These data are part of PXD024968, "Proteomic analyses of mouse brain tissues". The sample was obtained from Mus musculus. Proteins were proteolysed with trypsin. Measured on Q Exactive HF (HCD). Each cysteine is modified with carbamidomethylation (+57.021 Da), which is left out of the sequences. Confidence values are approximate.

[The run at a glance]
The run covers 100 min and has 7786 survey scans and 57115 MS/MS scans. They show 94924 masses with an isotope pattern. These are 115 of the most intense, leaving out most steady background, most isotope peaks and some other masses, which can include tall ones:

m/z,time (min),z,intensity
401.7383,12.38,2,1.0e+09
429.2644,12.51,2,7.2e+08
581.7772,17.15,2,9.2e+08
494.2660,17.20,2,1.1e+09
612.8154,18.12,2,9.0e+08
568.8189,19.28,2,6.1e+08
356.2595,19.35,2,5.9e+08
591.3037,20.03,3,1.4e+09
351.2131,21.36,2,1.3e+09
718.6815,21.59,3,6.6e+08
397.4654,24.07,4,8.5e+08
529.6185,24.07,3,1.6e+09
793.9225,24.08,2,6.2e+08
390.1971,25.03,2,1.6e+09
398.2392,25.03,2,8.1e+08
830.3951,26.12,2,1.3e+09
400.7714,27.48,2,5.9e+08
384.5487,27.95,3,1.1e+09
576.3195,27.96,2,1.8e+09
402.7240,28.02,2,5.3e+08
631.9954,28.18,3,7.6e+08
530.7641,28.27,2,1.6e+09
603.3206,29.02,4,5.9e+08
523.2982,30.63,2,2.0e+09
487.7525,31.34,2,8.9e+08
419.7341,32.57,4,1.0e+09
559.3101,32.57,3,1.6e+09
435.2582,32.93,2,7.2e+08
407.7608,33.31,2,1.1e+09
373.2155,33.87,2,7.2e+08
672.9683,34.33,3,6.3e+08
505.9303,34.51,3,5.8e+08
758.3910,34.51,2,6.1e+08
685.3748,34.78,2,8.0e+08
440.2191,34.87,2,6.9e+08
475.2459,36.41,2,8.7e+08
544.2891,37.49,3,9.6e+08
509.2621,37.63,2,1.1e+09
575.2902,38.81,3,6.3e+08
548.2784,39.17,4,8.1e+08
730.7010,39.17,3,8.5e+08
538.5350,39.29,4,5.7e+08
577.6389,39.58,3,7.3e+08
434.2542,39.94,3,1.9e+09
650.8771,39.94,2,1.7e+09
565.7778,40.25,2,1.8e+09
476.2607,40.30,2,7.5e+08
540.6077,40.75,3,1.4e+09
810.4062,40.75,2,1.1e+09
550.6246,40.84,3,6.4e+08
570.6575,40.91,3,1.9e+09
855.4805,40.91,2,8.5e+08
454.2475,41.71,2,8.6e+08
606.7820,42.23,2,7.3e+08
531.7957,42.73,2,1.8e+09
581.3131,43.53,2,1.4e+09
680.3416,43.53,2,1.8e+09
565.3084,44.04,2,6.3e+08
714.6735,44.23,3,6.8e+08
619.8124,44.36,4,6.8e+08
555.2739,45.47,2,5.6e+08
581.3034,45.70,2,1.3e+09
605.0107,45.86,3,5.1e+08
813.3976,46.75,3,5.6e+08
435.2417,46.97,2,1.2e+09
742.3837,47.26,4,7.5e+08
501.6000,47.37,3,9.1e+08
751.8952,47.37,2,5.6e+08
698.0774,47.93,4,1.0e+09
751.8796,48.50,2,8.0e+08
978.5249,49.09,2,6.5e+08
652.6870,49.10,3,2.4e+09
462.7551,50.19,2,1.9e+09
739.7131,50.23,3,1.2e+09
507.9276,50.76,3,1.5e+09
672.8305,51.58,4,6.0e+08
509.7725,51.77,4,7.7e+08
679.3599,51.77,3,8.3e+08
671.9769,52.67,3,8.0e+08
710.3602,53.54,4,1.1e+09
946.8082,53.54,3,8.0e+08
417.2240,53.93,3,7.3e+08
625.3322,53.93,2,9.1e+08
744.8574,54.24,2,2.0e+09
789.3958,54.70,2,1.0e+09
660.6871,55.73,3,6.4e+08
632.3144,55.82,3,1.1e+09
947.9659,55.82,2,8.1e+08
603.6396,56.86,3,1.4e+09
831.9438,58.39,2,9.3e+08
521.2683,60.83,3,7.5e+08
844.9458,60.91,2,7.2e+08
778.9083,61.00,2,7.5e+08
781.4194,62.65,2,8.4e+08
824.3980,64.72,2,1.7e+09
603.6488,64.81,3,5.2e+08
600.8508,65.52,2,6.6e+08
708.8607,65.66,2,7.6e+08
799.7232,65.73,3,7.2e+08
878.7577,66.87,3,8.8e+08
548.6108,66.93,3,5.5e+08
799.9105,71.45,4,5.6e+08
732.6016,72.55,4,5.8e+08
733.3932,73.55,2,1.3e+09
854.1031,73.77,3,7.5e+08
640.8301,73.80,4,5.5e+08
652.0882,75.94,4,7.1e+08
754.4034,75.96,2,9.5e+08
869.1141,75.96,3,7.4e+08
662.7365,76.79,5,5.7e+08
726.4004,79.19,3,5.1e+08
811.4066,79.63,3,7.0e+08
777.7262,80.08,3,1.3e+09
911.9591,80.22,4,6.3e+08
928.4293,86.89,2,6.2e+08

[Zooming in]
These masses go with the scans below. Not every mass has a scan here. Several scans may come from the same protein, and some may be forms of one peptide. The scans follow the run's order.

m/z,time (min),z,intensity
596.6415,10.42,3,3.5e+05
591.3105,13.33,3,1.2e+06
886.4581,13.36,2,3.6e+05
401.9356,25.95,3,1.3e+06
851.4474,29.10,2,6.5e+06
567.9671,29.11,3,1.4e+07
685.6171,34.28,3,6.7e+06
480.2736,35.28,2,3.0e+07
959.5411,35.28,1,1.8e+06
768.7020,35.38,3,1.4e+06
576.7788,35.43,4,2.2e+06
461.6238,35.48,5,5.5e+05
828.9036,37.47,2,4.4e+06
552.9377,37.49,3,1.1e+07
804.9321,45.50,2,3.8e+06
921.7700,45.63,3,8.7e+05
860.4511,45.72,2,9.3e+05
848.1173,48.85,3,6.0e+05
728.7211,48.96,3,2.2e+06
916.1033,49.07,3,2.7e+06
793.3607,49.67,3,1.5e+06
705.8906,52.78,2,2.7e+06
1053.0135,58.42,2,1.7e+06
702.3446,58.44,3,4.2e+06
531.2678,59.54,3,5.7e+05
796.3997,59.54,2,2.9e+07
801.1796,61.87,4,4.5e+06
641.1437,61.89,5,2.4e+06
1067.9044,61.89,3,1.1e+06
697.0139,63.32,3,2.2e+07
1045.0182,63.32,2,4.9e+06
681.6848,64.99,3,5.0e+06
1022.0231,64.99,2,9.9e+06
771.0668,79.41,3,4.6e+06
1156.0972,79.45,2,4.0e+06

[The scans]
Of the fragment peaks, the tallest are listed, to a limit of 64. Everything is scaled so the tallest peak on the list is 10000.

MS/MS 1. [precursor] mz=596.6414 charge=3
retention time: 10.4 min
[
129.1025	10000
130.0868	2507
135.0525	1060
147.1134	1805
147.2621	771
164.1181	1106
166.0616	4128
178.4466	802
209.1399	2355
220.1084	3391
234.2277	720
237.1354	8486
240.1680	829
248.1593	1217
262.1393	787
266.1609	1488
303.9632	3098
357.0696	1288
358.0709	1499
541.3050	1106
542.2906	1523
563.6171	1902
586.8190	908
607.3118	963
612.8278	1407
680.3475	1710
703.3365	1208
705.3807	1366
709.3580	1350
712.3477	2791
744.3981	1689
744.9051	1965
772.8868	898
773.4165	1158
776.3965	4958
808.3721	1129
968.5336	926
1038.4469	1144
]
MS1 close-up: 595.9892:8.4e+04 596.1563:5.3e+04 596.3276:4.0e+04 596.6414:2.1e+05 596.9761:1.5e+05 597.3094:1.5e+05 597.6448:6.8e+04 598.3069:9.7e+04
Annotation: y1 +K (147.11), y2 +D (262.14), y6 (808.37), y8 +ET (1038.45), y12^2+ (712.35), y13^2+ +K (776.40), y14^3+ +H (563.62), b2 +VH (237.14), y1-H2O (129.10), y1-NH3 (130.09), y5-CH4SO (607.31), y12-CH4SO^2+ (680.35), y12-H2O^2+ (703.34), y13-CH4SO^2+ (744.40), a2 (209.14), y13-CH4SO^2+ isotope (744.91)
Likeliest peptide: VHKGSIKETHYM[+15.9949]VDK, 90%

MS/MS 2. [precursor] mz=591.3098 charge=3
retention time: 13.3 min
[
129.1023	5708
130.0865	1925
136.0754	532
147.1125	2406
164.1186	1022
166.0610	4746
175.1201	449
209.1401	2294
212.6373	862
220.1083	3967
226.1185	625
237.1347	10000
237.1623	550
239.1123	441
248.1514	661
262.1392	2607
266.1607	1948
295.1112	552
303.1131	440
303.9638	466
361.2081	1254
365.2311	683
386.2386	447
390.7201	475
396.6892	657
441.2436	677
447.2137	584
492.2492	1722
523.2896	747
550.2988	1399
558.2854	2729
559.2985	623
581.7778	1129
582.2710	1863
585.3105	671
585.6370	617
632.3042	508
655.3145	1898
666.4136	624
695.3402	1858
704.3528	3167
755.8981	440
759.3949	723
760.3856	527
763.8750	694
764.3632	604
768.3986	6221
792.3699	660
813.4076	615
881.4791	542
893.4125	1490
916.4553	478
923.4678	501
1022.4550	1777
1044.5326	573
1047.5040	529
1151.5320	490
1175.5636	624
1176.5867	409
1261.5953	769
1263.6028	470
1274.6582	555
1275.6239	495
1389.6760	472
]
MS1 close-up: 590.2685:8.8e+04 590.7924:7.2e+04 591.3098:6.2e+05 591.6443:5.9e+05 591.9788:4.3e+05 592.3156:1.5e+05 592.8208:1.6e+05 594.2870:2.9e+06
Relative to scan 1, the neutral mass is about 15.99 Da lighter. The peaks in common include scan 1's b2, y1 and y2. Moved by the same mass, divided by the ion's charge: scan 1's y6 to 792.37, y8 to 1022.46, y12^2+ to 704.35, y13^2+ to 768.40, y14^3+ to 558.29.
Annotation: y1 +K (147.11), y2 +D (262.14), y3 +V (361.21), y4 +M (492.25), y5 +Y (655.31), y6 +H (792.37), y6^2+ (396.69), y7 +T (893.41), y7^2+ (447.21), y8 +E (1022.46), y12^2+ (704.35), y13^2+ +K (768.40), y14^3+ +H (558.29), b2 +VH (237.13), b3 +K (365.23), b13^2+ (755.90), b14^2+ +D (813.41), y1-H2O (129.10), y1-NH3 (130.09), y12-H2O (1389.68), y12-H2O^2+ (695.34), y13-H2O^2+ (759.39), b10-H2O^2+ (550.30), a2 (209.14), p-H2O^3+ (585.31), p-NH3^3+ (585.64), internal TH (239.11), internal HK (266.16), internal YM (295.11), internal KGSI (386.24), Imm-Y (136.08)
Likeliest peptide: VHKGSIKETHYMVDK, 99%

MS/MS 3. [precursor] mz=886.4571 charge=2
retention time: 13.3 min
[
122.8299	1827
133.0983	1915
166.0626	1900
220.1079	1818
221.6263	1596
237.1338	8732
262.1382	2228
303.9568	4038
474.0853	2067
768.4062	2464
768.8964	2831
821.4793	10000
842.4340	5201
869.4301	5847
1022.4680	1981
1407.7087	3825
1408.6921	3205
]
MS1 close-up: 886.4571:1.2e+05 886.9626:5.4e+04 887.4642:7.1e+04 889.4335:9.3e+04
The same neutral mass as scan 2, in a different charge state and at about the same time. Shared peaks include that scan's b2, y2, y8 and y13^2+.
Annotation: y2 +DK (262.14), y8 (1022.47), y12 (1407.71), y13^2+ +K (768.41), b2 +VH (237.13)
Likeliest peptide: VHKGSIKETHYMVDK, 90%

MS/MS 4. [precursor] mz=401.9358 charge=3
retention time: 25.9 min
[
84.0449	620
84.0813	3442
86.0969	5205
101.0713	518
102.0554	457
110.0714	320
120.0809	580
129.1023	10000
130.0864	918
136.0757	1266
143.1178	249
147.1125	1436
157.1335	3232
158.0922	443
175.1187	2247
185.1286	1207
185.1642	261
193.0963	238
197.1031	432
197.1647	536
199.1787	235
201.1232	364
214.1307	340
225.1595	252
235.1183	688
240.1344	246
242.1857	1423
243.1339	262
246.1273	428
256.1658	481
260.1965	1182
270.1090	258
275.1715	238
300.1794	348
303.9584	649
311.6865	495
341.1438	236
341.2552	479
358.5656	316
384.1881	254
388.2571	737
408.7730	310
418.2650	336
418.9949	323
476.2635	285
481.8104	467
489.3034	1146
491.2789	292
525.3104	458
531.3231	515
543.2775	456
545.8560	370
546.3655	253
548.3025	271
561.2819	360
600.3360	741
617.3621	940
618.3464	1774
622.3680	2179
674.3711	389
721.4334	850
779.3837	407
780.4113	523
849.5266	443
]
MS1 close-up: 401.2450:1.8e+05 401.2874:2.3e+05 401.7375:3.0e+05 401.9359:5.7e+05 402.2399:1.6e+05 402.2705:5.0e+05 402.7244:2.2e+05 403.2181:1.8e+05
Annotation: y1 +K (147.11), y2 +Q (275.17), y3 +L (388.26), y4 +H (525.31), y5 +P (622.37), y5^2+ (311.69), y6 +V (721.43), y7 +K (849.53), y8^2+ +L (481.81), y9^2+ +K (545.86), b2 +LK (242.19), b7^2+ (408.77), y1-H2O (129.10), y1-NH3 (130.09), b2-NH3 (225.16), internal LKV (341.26), internal PHLQ (476.26), Imm-Q-NH3 (84.04), Imm-K-NH3 (84.08), Imm-L/I (86.10), Imm-Q (101.07), Imm-H (110.07)
Likeliest peptide: LKLKVPHLQK, 99%

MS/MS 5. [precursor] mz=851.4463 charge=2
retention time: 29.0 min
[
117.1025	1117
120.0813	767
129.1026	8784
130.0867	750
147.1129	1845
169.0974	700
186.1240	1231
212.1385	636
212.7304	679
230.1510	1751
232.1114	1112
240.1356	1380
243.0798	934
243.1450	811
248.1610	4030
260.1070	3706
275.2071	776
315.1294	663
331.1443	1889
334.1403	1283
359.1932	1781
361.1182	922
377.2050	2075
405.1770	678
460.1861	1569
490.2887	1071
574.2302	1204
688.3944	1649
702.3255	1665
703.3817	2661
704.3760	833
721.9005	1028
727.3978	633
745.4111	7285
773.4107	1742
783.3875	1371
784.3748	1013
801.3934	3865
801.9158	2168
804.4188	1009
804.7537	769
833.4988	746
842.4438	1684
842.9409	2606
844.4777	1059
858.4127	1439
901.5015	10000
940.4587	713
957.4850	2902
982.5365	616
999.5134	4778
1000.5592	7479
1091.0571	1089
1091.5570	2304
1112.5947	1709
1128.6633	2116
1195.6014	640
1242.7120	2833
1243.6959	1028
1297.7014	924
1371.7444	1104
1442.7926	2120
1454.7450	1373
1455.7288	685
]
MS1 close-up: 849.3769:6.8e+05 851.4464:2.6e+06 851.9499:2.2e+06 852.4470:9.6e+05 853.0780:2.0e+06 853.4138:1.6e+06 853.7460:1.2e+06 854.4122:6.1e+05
Annotation: y1 +K (147.11), y2 +T (248.16), y3 +E (377.21), y4 +I (490.29), y6 +PT (688.39), y7 +G (745.41), y8 +V (844.48), y9 +G (901.50), y10 +V (1000.56), y11 +K (1128.66), y12 +N (1242.71), y13 +E (1371.74), y14 +A (1442.79), y14^2+ (721.90), y15^2+ +C (801.92), b2 +VC (260.11), b3 +A (331.14), b4 +E (460.19), b5 +N (574.23), b6 +K (702.33), b7 +V (801.39), b8 +G (858.41), b9 +V (957.49), b14 (1454.75), y1-H2O (129.10), y1-NH3 (130.09), y2-H2O (230.15), y3-H2O (359.19), y7-H2O (727.40), b7-H2O (783.39), b7-NH3 (784.37), b9-NH3 (940.46), a2 (232.11), p-H2O^2+ (842.44), p-NH3^2+ (842.94), internal NK (243.15), internal AEN (315.13), internal CAE (361.12)
Likeliest peptide: VCAENKVGVGPTIETK, 99%

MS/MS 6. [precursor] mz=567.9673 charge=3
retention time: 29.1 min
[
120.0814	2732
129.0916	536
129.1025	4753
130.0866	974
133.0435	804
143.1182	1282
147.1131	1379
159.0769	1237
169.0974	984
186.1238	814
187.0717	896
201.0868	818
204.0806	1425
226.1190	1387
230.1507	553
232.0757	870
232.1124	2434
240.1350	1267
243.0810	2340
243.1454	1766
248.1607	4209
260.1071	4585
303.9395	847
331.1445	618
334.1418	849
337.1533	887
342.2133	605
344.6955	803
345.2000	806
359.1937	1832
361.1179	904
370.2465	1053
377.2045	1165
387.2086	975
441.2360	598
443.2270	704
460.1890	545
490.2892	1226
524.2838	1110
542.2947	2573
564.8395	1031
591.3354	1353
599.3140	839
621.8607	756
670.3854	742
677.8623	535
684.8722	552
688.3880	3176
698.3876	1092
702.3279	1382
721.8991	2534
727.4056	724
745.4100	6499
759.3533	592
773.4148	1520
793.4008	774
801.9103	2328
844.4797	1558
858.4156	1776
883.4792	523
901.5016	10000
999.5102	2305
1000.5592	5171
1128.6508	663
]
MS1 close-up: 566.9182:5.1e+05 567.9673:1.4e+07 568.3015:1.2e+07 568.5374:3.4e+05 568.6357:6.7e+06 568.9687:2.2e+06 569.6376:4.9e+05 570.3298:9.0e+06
The same neutral mass as scan 5, in a different charge state and at about the same time. The peaks in common include scan 5's y4, y6, y7, y8, y9, y10, y14^2+ and y15^2+.
Annotation: y1 +K (147.11), y2 +T (248.16), y3 +E (377.20), y4 +I (490.29), y5 +T (591.34), y6 +P (688.39), y6^2+ (344.70), y7 +G (745.41), y8 +V (844.48), y9 +G (901.50), y10 +V (1000.56), y11^2+ +K (564.84), y12^2+ +N (621.86), y14^2+ +AE (721.90), y15^2+ +C (801.91), b2 +VC (260.11), b3 +A (331.14), b4 +E (460.19), b6 +NK (702.33), b8 +VG (858.42), y1-H2O (129.10), y1-NH3 (130.09), y2-H2O (230.15), y3-H2O (359.19), y6-H2O (670.39), y7-H2O (727.41), y13-NH3^2+ (677.86), y15-NH3^2+ (793.40), a2 (232.11), internal AE (201.09), internal CA-CO (204.08), internal CA (232.08), internal NK (243.15), internal NKV (342.21), internal CAE (361.12), internal PTIE (441.24), internal AENK (443.23), Imm-C(cam) (133.04)
Likeliest peptide: VCAENKVGVGPTIETK, 99%

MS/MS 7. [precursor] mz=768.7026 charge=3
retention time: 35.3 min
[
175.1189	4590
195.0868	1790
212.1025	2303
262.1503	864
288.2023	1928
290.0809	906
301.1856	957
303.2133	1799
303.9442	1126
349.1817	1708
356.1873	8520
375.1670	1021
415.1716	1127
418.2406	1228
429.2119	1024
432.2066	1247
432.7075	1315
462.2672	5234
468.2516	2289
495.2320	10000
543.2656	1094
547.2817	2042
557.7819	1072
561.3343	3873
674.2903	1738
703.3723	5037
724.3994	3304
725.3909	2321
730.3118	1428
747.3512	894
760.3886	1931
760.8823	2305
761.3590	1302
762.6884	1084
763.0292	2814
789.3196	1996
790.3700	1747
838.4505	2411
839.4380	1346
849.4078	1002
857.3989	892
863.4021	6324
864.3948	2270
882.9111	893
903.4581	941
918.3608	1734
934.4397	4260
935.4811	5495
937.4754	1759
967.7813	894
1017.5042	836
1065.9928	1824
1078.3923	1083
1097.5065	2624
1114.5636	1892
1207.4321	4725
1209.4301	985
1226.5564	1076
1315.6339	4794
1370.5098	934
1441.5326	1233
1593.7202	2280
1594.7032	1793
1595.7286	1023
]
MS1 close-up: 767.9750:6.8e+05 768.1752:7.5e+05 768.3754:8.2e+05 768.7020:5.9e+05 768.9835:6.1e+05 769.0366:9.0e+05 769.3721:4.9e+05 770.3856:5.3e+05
Annotation: y1 +R (175.12), y6 (790.37), y7 +L (903.46), y8 +N (1017.50), y9 +P (1114.56), y9^2+ (557.78), y12 +GGS (1315.63), y14 +YD (1593.72), b5^2+ (356.19), b7^2+ +YD (495.23), b15^2+ (882.91), b6-NH3 (857.40), b6-NH3^2+ (429.21), p-H2O^3+ (762.69), p-NH3^3+ (763.03)
Likeliest peptide: WRRPDYDGGSPNLSYHVER, 90%

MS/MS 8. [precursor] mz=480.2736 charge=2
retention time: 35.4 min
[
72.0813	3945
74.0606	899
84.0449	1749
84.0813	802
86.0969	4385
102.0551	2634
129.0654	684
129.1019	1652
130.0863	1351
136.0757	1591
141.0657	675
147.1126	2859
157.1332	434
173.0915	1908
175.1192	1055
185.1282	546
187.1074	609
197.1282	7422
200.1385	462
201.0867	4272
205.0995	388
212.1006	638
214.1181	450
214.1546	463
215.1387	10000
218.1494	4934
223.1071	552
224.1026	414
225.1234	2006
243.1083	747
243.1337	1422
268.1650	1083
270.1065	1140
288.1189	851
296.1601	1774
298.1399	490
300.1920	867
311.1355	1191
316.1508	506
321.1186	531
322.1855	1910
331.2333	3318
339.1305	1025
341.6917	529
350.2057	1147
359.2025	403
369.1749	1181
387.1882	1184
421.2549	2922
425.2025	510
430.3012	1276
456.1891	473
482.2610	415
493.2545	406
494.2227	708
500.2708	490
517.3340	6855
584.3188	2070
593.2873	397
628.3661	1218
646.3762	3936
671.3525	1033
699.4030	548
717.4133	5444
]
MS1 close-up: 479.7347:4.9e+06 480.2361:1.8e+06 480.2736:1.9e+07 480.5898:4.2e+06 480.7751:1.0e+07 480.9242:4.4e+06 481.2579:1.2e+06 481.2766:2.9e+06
Annotation: y1 +K (147.11), y2 +A (218.15), y3 +I (331.23), y4 +V (430.30), y5 +S (517.33), y6 +E (646.38), y7 +A (717.41), b2 +EL (243.13), y1-H2O (129.10), y1-NH3 (130.09), y2-H2O (200.14), y6-H2O (628.37), y7-H2O (699.40), y7-H2O^2+ (350.21), b2-H2O (225.12), b3-H2O (296.16), b4-H2O (425.20), a1 (102.06), a2 (215.14), internal LA-CO (157.13), internal AE-CO (173.09), internal LA (185.13), internal SV (187.11), internal AE (201.09), internal ESV-H2O (298.14), internal SVI (300.19), internal ESV (316.15), internal AESV (387.19), Imm-V (72.08), Imm-E-H2O (84.04), Imm-K-NH3 (84.08), Imm-L/I (86.10)
Likeliest peptide: ELAESVIAK, 99%
Looks chimeric with: EGTSYVFR (2+), giving y1 (175.12), b3 (288.12), y2 (322.19), y3 (421.25), y4 (584.32), y5 (671.35)

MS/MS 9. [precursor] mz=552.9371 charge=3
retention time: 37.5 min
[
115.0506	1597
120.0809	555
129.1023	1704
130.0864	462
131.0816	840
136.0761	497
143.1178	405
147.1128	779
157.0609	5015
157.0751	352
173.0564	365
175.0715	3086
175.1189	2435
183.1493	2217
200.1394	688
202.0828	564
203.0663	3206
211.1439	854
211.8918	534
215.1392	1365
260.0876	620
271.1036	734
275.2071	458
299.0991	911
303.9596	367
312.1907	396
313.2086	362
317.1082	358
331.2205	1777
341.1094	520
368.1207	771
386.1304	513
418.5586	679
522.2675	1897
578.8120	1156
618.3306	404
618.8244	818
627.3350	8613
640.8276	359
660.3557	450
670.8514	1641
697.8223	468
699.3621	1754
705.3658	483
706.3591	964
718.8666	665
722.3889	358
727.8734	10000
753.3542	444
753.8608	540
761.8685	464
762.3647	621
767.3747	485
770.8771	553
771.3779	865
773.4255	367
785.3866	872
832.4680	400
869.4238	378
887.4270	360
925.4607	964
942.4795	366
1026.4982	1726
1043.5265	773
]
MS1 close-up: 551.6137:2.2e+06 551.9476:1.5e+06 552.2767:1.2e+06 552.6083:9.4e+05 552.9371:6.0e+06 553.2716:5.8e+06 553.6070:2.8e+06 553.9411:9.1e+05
Annotation: y1 +R (175.12), y2 +R (331.22), y5 +YVE (722.39), y7 +GY (942.48), y8 +T (1043.53), y8^2+ (522.27), y9^2+ +I (578.81), y10^2+ +P (627.34), y11^2+ +S (670.85), y12^2+ +G (699.36), y13^2+ +G (727.87), y14^2+ +D (785.39), b2 +SD (203.07), b3 +G (260.09), b4 +G (317.11), y2-H2O (313.21), y5-NH3 (705.37), y7-NH3 (925.46), y8-NH3 (1026.50), y10-H2O^2+ (618.33), y10-NH3^2+ (618.82), y13-H2O^2+ (718.87), b4-H2O (299.10), b5-H2O (386.13), a2 (175.07), internal GG (115.05), internal DG (173.06), internal PI-CO (183.15), internal GGS (202.08), internal PI (211.14), internal IT (215.14), internal PIT (312.19), Imm-Y (136.08)
Likeliest peptide: SDGGSPITGYYVERR, 99%

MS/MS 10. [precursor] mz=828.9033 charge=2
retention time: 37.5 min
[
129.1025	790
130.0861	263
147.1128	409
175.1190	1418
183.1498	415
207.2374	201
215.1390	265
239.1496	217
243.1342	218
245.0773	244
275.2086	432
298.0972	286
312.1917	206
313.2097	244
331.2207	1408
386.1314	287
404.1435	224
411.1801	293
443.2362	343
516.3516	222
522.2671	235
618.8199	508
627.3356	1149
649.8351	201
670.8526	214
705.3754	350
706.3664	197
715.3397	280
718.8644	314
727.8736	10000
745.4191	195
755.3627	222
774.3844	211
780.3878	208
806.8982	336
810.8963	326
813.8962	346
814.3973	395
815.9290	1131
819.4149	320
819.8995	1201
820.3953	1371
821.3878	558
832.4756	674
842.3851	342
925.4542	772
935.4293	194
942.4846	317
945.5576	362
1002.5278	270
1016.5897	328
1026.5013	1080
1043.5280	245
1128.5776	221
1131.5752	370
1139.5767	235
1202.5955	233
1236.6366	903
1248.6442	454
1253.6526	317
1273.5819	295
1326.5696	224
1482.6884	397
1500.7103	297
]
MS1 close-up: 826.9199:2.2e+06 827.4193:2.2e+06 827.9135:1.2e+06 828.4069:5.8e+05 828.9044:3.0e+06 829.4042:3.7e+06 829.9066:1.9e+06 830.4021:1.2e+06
The same neutral mass as scan 9, in a different charge state and at about the same time. Recurring here: that scan's y1, y2, y7, y8, y8^2+, y10^2+, y11^2+ and y13^2+.
Annotation: y1 +R (175.12), y2 +R (331.22), y7 (942.48), y8 +T (1043.53), y8^2+ (522.27), y10^2+ +PI (627.34), y11^2+ +S (670.85), y13^2+ +GG (727.87), b5 (404.14), b14 (1482.69), y2-H2O (313.21), y3-NH3 (443.24), y5-NH3 (705.38), y7-NH3 (925.45), y8-NH3 (1026.50), y9-NH3 (1139.58), y10-NH3 (1236.64), y10-NH3^2+ (618.82), y13-H2O^2+ (718.86), b5-H2O (386.13), p-H2O^2+ (819.90), p-NH3^2+ (820.40), internal IT (215.14), internal PIT (312.19)
Likeliest peptide: SDGGSPITGYYVERR, 99%

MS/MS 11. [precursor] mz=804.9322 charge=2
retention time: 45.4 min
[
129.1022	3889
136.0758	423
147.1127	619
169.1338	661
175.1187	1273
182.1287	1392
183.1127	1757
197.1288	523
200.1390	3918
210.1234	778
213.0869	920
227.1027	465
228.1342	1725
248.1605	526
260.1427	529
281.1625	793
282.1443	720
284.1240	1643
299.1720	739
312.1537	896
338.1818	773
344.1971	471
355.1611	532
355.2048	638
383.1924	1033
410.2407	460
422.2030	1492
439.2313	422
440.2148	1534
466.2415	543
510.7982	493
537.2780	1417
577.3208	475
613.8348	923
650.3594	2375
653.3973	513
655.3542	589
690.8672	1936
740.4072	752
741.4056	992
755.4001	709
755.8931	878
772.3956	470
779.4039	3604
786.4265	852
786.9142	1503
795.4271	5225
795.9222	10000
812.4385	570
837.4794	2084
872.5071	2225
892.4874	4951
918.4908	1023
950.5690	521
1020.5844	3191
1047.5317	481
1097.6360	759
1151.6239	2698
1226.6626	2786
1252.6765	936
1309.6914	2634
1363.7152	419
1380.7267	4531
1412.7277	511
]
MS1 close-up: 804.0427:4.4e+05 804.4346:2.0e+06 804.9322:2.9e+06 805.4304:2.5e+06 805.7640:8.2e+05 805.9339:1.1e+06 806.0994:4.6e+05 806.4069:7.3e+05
Annotation: y1 +R (175.12), y2 +Y (338.18), y3 +Q (466.24), y4 +A (537.28), y5 +L (650.36), y6 +E (779.40), y7 +L (892.49), y8 +K (1020.58), y8^2+ (510.80), y9 +M (1151.62), y10 +T (1252.68), y11 +G (1309.69), y11^2+ (655.35), y12 +A (1380.73), y12^2+ (690.87), y13^2+ +V (740.41), b2 +QV (228.13), b3 +A (299.17), y12-NH3 (1363.72), b2-H2O (210.12), b3-H2O (281.16), b3-NH3 (282.14), b5-H2O (439.23), b5-NH3 (440.21), b8-NH3 (812.44), a2 (200.14), p-H2O^2+ (795.43), p-NH3^2+ (795.92), internal MK (260.14), Imm-Y (136.08)
Likeliest peptide: QVAGTMKLELAQYR picked at isotope +1, 90%
Looks chimeric with: VPDAPEQPVVTEVTK (2+), giving y1 (147.11), b2 (197.13), y2 (248.16), b3 (312.15), b4 (383.19), y5 (577.32), y8 (872.51), y11 (1226.66), y13 (1412.73)

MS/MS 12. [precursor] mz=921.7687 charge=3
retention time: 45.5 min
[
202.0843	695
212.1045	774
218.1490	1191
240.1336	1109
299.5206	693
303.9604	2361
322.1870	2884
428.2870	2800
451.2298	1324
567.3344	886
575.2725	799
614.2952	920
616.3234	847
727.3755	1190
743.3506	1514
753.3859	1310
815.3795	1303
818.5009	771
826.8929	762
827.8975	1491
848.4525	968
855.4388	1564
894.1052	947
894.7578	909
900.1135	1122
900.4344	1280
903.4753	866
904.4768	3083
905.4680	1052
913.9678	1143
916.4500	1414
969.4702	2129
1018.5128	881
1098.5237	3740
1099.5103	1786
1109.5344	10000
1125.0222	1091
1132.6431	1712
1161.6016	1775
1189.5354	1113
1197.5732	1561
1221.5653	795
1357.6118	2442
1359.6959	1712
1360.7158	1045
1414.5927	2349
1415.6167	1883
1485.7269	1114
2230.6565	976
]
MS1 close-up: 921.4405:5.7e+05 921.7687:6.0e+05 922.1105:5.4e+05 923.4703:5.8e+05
Annotation: y2 +FR (322.19), y3 +E (451.23), y4 +Y (614.30), y5 +I (727.38), y6 +Q (855.44), y7 +N (969.47), y8 +E (1098.52), y9 +V (1197.57), y10 +C (1357.61), y11 +K (1485.73), y11^2+ (743.35), b6 (616.32), b7 +H (753.39), b8 +Y (916.45), b3-H2O (240.13)
Likeliest peptide: GSIKETHYM[+15.9949]VDKCVENQIYEFR picked at isotope +1, 99%

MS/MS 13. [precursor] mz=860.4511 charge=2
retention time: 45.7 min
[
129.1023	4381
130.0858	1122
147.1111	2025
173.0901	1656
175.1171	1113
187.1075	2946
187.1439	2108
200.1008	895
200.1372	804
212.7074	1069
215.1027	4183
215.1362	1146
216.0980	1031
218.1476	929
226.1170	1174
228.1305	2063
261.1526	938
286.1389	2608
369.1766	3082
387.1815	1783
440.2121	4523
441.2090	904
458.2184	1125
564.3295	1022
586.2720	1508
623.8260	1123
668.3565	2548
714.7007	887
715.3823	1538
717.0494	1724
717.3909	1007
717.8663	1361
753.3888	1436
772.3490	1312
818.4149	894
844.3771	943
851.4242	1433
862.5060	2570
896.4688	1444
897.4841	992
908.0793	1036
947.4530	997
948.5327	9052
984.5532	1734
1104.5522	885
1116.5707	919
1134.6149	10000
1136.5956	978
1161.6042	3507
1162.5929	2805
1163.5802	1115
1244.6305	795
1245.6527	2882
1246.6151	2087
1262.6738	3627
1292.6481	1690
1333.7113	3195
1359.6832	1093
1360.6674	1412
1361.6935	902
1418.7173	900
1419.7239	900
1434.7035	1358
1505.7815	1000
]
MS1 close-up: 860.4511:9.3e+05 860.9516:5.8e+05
Annotation: y1 +K (147.11), y5 (564.33), y9 (948.53), y10 +W (1134.61), y11 +Q (1262.67), y12 +A (1333.71), y13^2+ +T (717.87), y14 +A (1505.78), y14^2+ (753.39), b2 +DV (215.10), b3 +A (286.14), b4 +T (387.18), b5 +A (458.22), b6 +Q (586.27), b7 +W (772.35), y1-H2O (129.10), y1-NH3 (130.09), y11-H2O (1244.63), y11-NH3 (1245.65), b4-H2O (369.18), b5-H2O (440.21), a2 (187.11), p-H2O^2+ (851.42), internal AT (173.09), internal AQ (200.10)
Likeliest peptide: DVATAQWSPLSTTSKK, 99%

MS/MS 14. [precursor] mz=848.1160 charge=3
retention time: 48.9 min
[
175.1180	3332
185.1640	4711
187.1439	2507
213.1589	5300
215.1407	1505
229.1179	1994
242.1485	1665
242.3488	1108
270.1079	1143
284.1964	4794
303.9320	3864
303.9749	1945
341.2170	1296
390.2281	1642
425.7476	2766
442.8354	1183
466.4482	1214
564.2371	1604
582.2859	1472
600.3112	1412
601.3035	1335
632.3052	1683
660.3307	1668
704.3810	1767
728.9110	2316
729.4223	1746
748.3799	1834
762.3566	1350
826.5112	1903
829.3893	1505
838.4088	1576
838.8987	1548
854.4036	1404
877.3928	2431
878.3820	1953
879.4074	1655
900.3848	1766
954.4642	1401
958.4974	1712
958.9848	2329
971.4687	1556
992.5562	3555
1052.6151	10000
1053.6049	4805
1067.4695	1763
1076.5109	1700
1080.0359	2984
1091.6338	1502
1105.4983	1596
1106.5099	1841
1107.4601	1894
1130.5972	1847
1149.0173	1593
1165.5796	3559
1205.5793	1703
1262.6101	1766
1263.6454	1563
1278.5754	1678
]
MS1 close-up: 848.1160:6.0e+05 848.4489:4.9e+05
Annotation: y1 +R (175.12), y7 (826.51), y9 +PE (1052.62), y13^2+ (728.91), y18^2+ (958.50), y20^2+ +NE (1080.04), b2 +VL (213.16), b3 +A (284.20), a2 (185.16)
Likeliest peptide: VLAVNEAGESDPAHVPEPVLVKDR picked at isotope +1, 85%

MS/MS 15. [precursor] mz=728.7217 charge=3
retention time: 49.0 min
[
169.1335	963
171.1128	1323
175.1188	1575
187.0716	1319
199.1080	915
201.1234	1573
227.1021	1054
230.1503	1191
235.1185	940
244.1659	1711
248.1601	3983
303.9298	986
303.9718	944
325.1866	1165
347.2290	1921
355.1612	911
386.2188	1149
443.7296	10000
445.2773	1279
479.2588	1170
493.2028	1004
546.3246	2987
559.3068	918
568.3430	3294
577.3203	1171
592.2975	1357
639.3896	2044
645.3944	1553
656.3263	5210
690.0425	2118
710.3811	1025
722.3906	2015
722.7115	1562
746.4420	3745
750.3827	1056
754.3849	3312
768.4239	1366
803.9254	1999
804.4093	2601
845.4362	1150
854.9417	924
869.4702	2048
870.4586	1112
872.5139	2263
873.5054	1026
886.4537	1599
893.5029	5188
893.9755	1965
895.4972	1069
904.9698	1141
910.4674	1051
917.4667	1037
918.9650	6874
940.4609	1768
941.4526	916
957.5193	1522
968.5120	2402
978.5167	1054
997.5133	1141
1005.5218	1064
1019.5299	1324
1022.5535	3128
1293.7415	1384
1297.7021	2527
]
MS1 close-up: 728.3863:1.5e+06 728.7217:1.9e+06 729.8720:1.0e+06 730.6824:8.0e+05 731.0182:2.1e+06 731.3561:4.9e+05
Annotation: y2 +TK (248.16), y3 +V (347.23), y5 +TE (577.32), y8 +PVV (872.51), y12 (1297.70), y18^3+ (690.04), b6^2+ (386.22), b7 +D (886.45), b7^2+ (443.73), b10^2+ +APE (592.30), b11^2+ +Q (656.33), b13^2+ +PV (754.38), b14^2+ +V (803.93), b16^2+ +TE (918.97), b17^2+ +V (968.51), y2-H2O (230.15), y5-H2O (559.31), b8-NH3 (940.46), b15-H2O^2+ (845.44), b16-NH3^2+ (910.47), p-H2O^3+ (722.39), p-NH3^3+ (722.71), internal DA (187.07), internal PE-CO (199.11), internal VT (201.12), internal PE (227.10), internal QPV (325.19), internal PEQ (355.16)
Likeliest peptide: DRFRVPDAPEQPVVTEVTK picked at isotope +1, 90%

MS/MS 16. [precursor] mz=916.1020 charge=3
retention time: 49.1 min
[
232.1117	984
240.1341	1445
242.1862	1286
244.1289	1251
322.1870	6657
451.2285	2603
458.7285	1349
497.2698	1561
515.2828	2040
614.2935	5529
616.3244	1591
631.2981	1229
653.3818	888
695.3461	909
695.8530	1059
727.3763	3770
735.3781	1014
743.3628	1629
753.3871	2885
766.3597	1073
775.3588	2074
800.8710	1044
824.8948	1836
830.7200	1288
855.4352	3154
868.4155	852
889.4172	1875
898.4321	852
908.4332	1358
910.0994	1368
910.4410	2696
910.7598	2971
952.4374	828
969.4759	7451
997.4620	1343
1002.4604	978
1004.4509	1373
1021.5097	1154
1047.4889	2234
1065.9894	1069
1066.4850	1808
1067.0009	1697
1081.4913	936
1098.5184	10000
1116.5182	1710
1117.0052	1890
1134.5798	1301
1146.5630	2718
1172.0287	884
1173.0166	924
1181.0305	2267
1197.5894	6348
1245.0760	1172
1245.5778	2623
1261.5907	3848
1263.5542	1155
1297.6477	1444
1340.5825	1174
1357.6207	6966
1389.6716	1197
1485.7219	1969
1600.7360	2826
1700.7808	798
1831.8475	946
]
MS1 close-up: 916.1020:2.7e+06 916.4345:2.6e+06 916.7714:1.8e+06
Annotation: y2 +FR (322.19), y3 +E (451.23), y4 +Y (614.29), y5 +I (727.38), y6 +Q (855.44), y7 +N (969.48), y8 +E (1098.52), y9 +V (1197.59), y10 +C (1357.62), y11 +K (1485.72), y11^2+ (743.36), y12 +D (1600.74), y12^2+ (800.87), y15^2+ +YMV (997.46), y16^2+ +H (1065.99), y17^2+ +T (1116.52), y18^2+ +E (1181.03), y19^2+ +K (1245.08), b5 (515.28), b6 +T (616.32), b7 +H (753.39), b8^2+ +Y (458.73), b9 +M (1047.49), b10 +V (1146.56), b11 +D (1261.59), b11^2+ (631.30), b12 +K (1389.67), b12^2+ (695.35), b13^2+ +C (775.36), b14^2+ +V (824.89), b15^2+ +E (889.42), b18^2+ +NQI (1067.00), y8-NH3 (1081.49), y10-NH3 (1340.58), y18-H2O^2+ (1172.03), b3-H2O (240.13), b5-H2O (497.27), b7-H2O (735.38), b8-H2O (898.43), b13-H2O^2+ (766.36), p-H2O^3+ (910.10), internal IK (242.19), internal DK (244.13), b12^2+ isotope (695.85), p-H2O^3+ isotope (910.44), y16^2+ isotope (1066.49), y19^2+ isotope (1245.58)
Likeliest peptide: GSIKETHYMVDKCVENQIYEFR, 99%

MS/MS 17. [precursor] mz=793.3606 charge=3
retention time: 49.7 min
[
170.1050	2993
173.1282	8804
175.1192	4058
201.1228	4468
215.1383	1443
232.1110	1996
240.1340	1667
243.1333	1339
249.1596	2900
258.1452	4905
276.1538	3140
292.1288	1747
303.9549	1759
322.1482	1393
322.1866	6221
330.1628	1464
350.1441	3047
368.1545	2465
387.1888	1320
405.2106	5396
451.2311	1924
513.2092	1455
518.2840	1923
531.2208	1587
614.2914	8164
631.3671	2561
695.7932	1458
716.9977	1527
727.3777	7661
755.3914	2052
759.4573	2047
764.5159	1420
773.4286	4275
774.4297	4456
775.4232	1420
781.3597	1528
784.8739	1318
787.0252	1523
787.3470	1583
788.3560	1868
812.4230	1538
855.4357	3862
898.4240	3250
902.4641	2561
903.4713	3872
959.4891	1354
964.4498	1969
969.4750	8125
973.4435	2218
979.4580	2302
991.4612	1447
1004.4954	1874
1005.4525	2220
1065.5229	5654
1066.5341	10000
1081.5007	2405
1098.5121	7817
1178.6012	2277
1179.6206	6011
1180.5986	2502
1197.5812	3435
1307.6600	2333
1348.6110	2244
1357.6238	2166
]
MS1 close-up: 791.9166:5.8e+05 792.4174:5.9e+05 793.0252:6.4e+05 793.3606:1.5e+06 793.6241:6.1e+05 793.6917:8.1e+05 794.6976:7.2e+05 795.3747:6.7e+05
Annotation: y1 +R (175.12), y2 +F (322.19), y3 +E (451.23), y4 +Y (614.29), y5 +I (727.38), y6 +Q (855.44), y7 +N (969.48), y8 +E (1098.51), y9 +V (1197.58), y10 +C (1357.62), y15^2+ (1005.45), b3 +ETH (368.15), b4 +Y (531.22), y8-NH3 (1081.50), b3-H2O (350.14), b4-H2O (513.21), b11-H2O^2+ (695.79), p-H2O^3+ (787.03), p-NH3^3+ (787.35), internal QIY (405.21)
Likeliest peptide: ETHYM[+15.9949]VDKCVENQIYEFR picked at isotope +1, 99%

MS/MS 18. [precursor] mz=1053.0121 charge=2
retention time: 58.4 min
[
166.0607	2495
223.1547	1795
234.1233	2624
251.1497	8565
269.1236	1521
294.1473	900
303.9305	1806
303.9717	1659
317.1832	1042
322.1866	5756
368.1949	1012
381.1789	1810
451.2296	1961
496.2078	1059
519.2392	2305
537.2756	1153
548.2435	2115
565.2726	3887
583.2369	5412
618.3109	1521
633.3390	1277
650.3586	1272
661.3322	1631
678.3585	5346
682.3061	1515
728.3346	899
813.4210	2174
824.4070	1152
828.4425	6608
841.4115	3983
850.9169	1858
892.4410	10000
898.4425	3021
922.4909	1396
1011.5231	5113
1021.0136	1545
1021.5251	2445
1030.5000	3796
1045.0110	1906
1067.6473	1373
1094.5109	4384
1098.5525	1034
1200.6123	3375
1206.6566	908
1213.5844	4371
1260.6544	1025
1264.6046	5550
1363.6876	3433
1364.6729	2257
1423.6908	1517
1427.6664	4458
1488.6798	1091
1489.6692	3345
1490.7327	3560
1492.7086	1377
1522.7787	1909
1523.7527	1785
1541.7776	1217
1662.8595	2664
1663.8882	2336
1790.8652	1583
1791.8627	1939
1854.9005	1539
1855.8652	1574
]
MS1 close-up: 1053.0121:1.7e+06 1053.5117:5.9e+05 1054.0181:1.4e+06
Annotation: y2 +M[+15.9949]K (294.15), y3 +S (381.18), y4 +D (496.21), y5 +S (583.24), y6 +V (682.31), y8 +PL (892.44), y10 +SD (1094.51), y12 +GI (1264.60), y13 +Y (1427.67), b2 +IH (251.15), b3 +A (322.19), b4 +E (451.23), b5 +N (565.27), b6 +L (678.36), b7 +Y (841.41), b8 +G (898.44), b9 +I (1011.52), b10 +S (1098.55), b11 +D (1213.58), b14 +PLV (1522.78), y3-CH4SO (317.18), y5-CH4SO (519.24), y6-CH4SO (618.31), y8-CH4SO (828.44), y10-CH4SO (1030.50), y12-CH4SO (1200.61), y17-CH4SO (1790.87), b5-NH3 (548.24), b6-NH3 (661.33), a2 (223.15), a5 (537.28), a6 (650.36), a7 (813.42), p-CH4SO^2+ (1021.01), y17-CH4SO isotope (1791.86)
Likeliest peptide: IHAENLYGISDPLVSDSM[+15.9949]K, 99%

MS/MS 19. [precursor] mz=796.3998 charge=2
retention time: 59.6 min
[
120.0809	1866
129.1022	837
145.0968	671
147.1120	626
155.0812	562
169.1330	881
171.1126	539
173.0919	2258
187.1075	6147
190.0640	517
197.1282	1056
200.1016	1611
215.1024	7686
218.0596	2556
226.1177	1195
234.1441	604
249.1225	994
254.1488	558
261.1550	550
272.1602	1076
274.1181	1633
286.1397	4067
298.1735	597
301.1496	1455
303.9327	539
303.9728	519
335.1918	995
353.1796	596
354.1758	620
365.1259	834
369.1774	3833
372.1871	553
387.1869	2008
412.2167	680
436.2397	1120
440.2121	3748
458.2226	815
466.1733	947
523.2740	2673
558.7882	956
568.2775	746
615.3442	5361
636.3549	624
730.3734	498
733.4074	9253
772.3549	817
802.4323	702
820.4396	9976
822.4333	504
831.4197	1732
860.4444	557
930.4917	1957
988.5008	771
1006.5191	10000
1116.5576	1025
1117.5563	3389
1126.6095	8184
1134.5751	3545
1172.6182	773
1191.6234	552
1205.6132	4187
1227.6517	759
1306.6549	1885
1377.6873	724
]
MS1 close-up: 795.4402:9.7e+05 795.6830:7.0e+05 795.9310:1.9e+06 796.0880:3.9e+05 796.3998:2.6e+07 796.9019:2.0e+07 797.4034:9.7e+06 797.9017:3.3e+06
Compared with scan 13, the neutral mass is about 128.10 Da lighter. Recurring here: scan 13's b2, b3, b4, b5, b7 and y1. Moved by the same mass: that scan's y9 to 820.44 (y8 here), y10 to 1006.52 (y9 here), y11 to 1134.58 (y10 here), y12 to 1205.61 (y11 here), y14 to 1377.69 (y13 here).
Annotation: y1 +K (147.11), y2 +S (234.14), y3 +T (335.19), y4 +T (436.24), y5 +S (523.27), y6 +L (636.35), y7 +P (733.41), y8 +S (820.44), y9 +W (1006.52), y10 +Q (1134.58), y11 +A (1205.61), y12 +T (1306.65), y13 +A (1377.69), b2 +DV (215.10), b3 +A (286.14), b4 +T (387.19), b5 +A (458.22), b7 +QW (772.35), y1-H2O (129.10), y8-H2O (802.43), y9-H2O (988.50), y10-H2O (1116.56), y10-NH3 (1117.56), y10-H2O^2+ (558.79), y14-NH3^2+ (730.37), b4-H2O (369.18), b5-H2O (440.21), a2 (187.11), internal AT-CO (145.10), internal AT-H2O (155.08), internal VA (171.11), internal AT (173.09), internal AQ (200.10), internal VAT-H2O (254.15), internal VAT (272.16), internal WS (274.12), internal SPL (298.17), internal TAQ (301.15), internal ATAQ (372.19)
Likeliest peptide: DVATAQWSPLSTTSK, 99%

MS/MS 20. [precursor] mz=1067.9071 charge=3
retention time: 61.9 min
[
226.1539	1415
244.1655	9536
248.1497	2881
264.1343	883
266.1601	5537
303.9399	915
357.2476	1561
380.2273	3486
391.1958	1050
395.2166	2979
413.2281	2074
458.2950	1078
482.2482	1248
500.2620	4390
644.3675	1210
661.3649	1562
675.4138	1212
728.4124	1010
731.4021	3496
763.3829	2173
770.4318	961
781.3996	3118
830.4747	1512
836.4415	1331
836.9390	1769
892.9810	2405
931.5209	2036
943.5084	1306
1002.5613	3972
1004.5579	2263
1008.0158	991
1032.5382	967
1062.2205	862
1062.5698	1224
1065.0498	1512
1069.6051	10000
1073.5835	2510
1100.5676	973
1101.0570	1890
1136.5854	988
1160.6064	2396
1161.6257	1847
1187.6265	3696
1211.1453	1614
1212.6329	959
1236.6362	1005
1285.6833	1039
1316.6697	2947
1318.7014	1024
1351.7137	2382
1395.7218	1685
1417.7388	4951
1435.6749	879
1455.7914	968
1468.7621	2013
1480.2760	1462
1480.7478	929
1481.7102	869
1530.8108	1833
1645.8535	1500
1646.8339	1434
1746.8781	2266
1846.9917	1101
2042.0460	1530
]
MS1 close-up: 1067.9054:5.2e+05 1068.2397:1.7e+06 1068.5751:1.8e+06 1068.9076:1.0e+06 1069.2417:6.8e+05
Annotation: y2 +PK (244.17), y3 +L (357.25), y4 +T (458.30), y5 +W (644.37), y6 +S (731.40), y7 +V (830.47), y8 +T (931.52), y9 +A (1002.56), y10 +A (1073.58), y11 +N (1187.63), y12 +E (1316.67), y13 +T (1417.74), y14 +I (1530.81), y15 +D (1645.85), y16 +T (1746.88), y19 +PVV (2042.05), y23^2+ (1211.15), y26^2+ +PPS (1351.71), y28^2+ +FS (1468.76), b2 +HK (266.16), b3 +F (413.23), b4 +S (500.26), b7 +PPS (781.40), b7^2+ (391.20), b10 +PPG (1032.54), b11 +K (1160.61), b14 +PVV (1455.79), b14^2+ (728.41), b16^2+ +TD (836.44), b17^2+ +I (892.98), b18^2+ +T (943.51), b19^2+ +E (1008.02), b20^2+ +N (1065.05), b21^2+ +A (1100.57), y2-H2O (226.15), b2-H2O (248.15), b3-H2O (395.22), b4-H2O (482.25), b7-H2O (763.38), b15-NH3^2+ (770.43), p-NH3^3+ (1062.22), internal PPGK (380.23), b16^2+ isotope (836.94)
Likeliest peptide: HKFSPPSPPGKPVVTDITENAATVSWTLPK, 99%

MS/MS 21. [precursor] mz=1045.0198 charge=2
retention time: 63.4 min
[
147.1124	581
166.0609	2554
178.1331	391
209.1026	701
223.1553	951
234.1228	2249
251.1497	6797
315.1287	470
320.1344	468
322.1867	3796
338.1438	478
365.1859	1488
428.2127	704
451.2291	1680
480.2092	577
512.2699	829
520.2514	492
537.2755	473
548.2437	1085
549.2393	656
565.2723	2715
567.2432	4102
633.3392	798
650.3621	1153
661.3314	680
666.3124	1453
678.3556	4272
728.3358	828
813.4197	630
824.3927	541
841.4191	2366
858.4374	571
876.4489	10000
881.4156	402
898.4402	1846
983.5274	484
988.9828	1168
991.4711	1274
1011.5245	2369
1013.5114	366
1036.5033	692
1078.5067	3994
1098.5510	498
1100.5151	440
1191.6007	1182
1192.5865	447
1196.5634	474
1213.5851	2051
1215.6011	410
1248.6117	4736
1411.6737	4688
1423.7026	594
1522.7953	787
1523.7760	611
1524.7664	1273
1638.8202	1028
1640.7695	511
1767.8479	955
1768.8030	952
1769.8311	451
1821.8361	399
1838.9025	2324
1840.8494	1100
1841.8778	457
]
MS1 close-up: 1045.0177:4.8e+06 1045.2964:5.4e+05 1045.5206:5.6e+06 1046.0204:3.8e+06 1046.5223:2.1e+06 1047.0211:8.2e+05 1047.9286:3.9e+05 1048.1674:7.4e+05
Against scan 18, the neutral mass is about 15.98 Da lighter. Shared peaks include that scan's b5, b6, b7, b8, b9, b10, b11 and b14. Shifted by that mass: that scan's y3 to 365.19, y5 to 567.24, y6 to 666.31, y8 to 876.45, y10 to 1078.51.
Annotation: y1 +K (147.11), y3 +SM (365.19), y4 +D (480.21), y5 +S (567.24), y6 +V (666.31), y8 +PL (876.45), y9 +D (991.47), y10 +S (1078.51), y11 +I (1191.60), y12 +G (1248.61), y13 +Y (1411.67), y14 +L (1524.77), y16 +EN (1767.85), b2 +IH (251.15), b3 +A (322.19), b4 +E (451.23), b5 +N (565.27), b6 +L (678.36), b7 +Y (841.42), b8 +G (898.44), b9 +I (1011.52), b10 +S (1098.55), b11 +D (1213.59), b14 +PLV (1522.80), y8-H2O (858.44), b5-NH3 (548.24), b6-NH3 (661.33), b7-NH3 (824.39), b8-NH3 (881.42), b11-NH3 (1196.56), a2 (223.16), a5 (537.28), a6 (650.36), a7 (813.42), a9 (983.53), p-NH3^2+ (1036.50), internal HA (209.10), internal AEN (315.13), internal HAE-H2O (320.13), internal HAE (338.14), internal AENL (428.21), internal PLVSD (512.27)
Likeliest peptide: IHAENLYGISDPLVSDSMK, 99%

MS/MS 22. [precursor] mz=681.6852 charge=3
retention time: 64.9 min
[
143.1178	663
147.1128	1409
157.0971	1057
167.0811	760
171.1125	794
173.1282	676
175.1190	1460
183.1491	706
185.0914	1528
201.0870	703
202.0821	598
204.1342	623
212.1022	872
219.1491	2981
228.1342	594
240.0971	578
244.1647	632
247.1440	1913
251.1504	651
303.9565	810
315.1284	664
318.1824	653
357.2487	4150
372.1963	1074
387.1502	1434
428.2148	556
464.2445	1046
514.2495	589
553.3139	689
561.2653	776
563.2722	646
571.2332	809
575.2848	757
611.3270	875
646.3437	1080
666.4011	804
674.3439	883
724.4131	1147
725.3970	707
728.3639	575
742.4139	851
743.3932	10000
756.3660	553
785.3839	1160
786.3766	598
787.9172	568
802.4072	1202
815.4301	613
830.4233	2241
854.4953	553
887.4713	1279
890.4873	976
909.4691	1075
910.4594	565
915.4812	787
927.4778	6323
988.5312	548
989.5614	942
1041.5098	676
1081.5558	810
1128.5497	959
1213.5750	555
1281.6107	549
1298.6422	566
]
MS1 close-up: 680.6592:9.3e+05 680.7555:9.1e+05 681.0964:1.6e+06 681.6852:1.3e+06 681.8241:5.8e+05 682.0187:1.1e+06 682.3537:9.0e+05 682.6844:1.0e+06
Annotation: y1 +K (147.11), y3 +PI (357.25), y6 +SSD (646.34), y7 +P (743.39), y7^2+ (372.20), y8 +S (830.42), y9 +P (927.48), y9^2+ (464.24), y10 +N (1041.51), y11 +S (1128.55), y13 +GL (1298.64), b2 +VF (247.14), b3 +A (318.18), b5 +EN (561.27), b6 +L (674.34), b8 +AG (802.41), b9 +L (915.48), y9-H2O (909.47), y9-NH3 (910.46), y13-NH3 (1281.61), b7-NH3 (728.36), b8-NH3 (785.38), a2 (219.15), internal GL-CO (143.12), internal PS-CO (157.10), internal PS-H2O (167.08), internal GL (171.11), internal PS (185.09), internal AE (201.09), internal SN (202.08), internal NP (212.10), internal NL (228.13), internal AEN (315.13), internal PSSD (387.15), internal AENL (428.21), internal PSPSSD (571.23)
Likeliest peptide: VFAENLAGLSNPSPSSDPIK, 99%

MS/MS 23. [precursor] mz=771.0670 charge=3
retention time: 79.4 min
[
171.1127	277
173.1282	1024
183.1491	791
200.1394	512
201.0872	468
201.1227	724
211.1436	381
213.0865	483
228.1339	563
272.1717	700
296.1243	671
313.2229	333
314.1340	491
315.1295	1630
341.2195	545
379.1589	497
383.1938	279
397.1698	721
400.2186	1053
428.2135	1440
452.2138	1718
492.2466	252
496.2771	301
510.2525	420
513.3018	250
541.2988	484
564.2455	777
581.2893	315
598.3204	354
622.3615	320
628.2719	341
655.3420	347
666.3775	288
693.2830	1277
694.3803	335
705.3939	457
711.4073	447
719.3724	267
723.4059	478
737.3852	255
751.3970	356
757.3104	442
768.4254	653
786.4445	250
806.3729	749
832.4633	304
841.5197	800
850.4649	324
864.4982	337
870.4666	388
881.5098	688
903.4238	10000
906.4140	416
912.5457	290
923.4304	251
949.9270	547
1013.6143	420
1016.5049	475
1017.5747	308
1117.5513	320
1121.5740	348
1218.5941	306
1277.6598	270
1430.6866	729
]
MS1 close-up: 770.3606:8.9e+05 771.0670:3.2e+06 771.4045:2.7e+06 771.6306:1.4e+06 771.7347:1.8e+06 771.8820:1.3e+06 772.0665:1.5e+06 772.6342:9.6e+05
Annotation: y4 (564.25), y5 +E (693.28), y6 +I (806.37), y7 +P (903.42), y7^2+ (452.21), y8 +I (1016.50), y9 +T (1117.55), y10 +T (1218.59), y12 +PD (1430.69), b2 +AE (201.09), b3 +N (315.13), b4 +I (428.21), b5 +I (541.30), b6 +G (598.32), b7 +L (711.41), b8 +G (768.43), b9 +L (881.51), b6-NH3 (581.29), b7-NH3 (694.38), b8-NH3 (751.40), a4 (400.22), a5 (513.30), internal IG (171.11), internal LP-CO (183.15), internal NI-CO (200.14), internal LP (211.14), internal PD (213.09), internal NI (228.13), internal PDT-H2O (296.12), internal PDT (314.13), internal NII (341.22), internal GLPD (383.19), internal PIECQ (628.27)
Likeliest peptide: AENIIGLGLPDTTIPIECQEK, 99%

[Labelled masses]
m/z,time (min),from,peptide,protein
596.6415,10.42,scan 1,VHKGSIKETHYM[+15.9949]VDK,Ttn
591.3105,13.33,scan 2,VHKGSIKETHYMVDK,Ttn
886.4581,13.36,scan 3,VHKGSIKETHYMVDK,Ttn
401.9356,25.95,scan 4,LKLKVPHLQK,Ttn
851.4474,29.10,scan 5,VCAENKVGVGPTIETK,Ttn
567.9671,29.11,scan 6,VCAENKVGVGPTIETK,Ttn
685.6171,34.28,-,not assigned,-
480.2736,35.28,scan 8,ELAESVIAK,Ttn
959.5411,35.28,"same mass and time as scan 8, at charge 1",ELAESVIAK,Ttn
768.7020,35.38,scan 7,WRRPDYDGGSPNLSYHVER,Ttn
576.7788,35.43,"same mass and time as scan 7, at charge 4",WRRPDYDGGSPNLSYHVER,Ttn
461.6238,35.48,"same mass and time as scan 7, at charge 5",WRRPDYDGGSPNLSYHVER,Ttn
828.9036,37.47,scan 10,SDGGSPITGYYVERR,Ttn
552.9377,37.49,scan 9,SDGGSPITGYYVERR,Ttn
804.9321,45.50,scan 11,QVAGTMKLELAQYR picked at isotope +1,Atp5f1a
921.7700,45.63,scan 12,GSIKETHYM[+15.9949]VDKCVENQIYEFR picked at isotope +1,Ttn
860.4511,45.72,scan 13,DVATAQWSPLSTTSKK,Ttn
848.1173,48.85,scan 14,VLAVNEAGESDPAHVPEPVLVKDR picked at isotope +1,Ttn
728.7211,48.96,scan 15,DRFRVPDAPEQPVVTEVTK picked at isotope +1,Ttn
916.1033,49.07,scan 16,GSIKETHYMVDKCVENQIYEFR,Ttn
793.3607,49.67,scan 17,ETHYM[+15.9949]VDKCVENQIYEFR picked at isotope +1,Ttn
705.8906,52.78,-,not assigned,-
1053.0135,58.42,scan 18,IHAENLYGISDPLVSDSM[+15.9949]K,Ttn
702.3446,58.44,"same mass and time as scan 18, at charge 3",IHAENLYGISDPLVSDSM[+15.9949]K,Ttn
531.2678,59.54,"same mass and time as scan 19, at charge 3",DVATAQWSPLSTTSK,Ttn
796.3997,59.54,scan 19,DVATAQWSPLSTTSK,Ttn
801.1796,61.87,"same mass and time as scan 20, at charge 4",HKFSPPSPPGKPVVTDITENAATVSWTLPK,Ttn
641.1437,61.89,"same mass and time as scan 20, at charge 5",HKFSPPSPPGKPVVTDITENAATVSWTLPK,Ttn
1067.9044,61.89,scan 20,HKFSPPSPPGKPVVTDITENAATVSWTLPK,Ttn
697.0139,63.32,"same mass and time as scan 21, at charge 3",IHAENLYGISDPLVSDSMK,Ttn
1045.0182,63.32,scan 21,IHAENLYGISDPLVSDSMK,Ttn
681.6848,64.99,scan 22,VFAENLAGLSNPSPSSDPIK,Ttn
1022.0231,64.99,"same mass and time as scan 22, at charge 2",VFAENLAGLSNPSPSSDPIK,Ttn
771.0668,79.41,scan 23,AENIIGLGLPDTTIPIECQEK,Ttn
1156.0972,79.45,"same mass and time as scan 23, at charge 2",AENIIGLGLPDTTIPIECQEK,Ttn

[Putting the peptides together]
- Scans 1, 2, 3, 4, 5, 6, 7, 8, 9, 10, 12, 13, 14, 15, 16, 17, 18, 19, 20, 21, 22 and 23: 16 peptides of Titin (Ttn, A2ASS6). These scans cover residues 18775-18793, 18796-18814, 18978-19001, 19139-19154, 19273-19293, 19450-19459, 19488-19532, 19566-19585, 19681-19689, 19863-19878, 19910-19928 and 19939-19963 of its 35213 residues.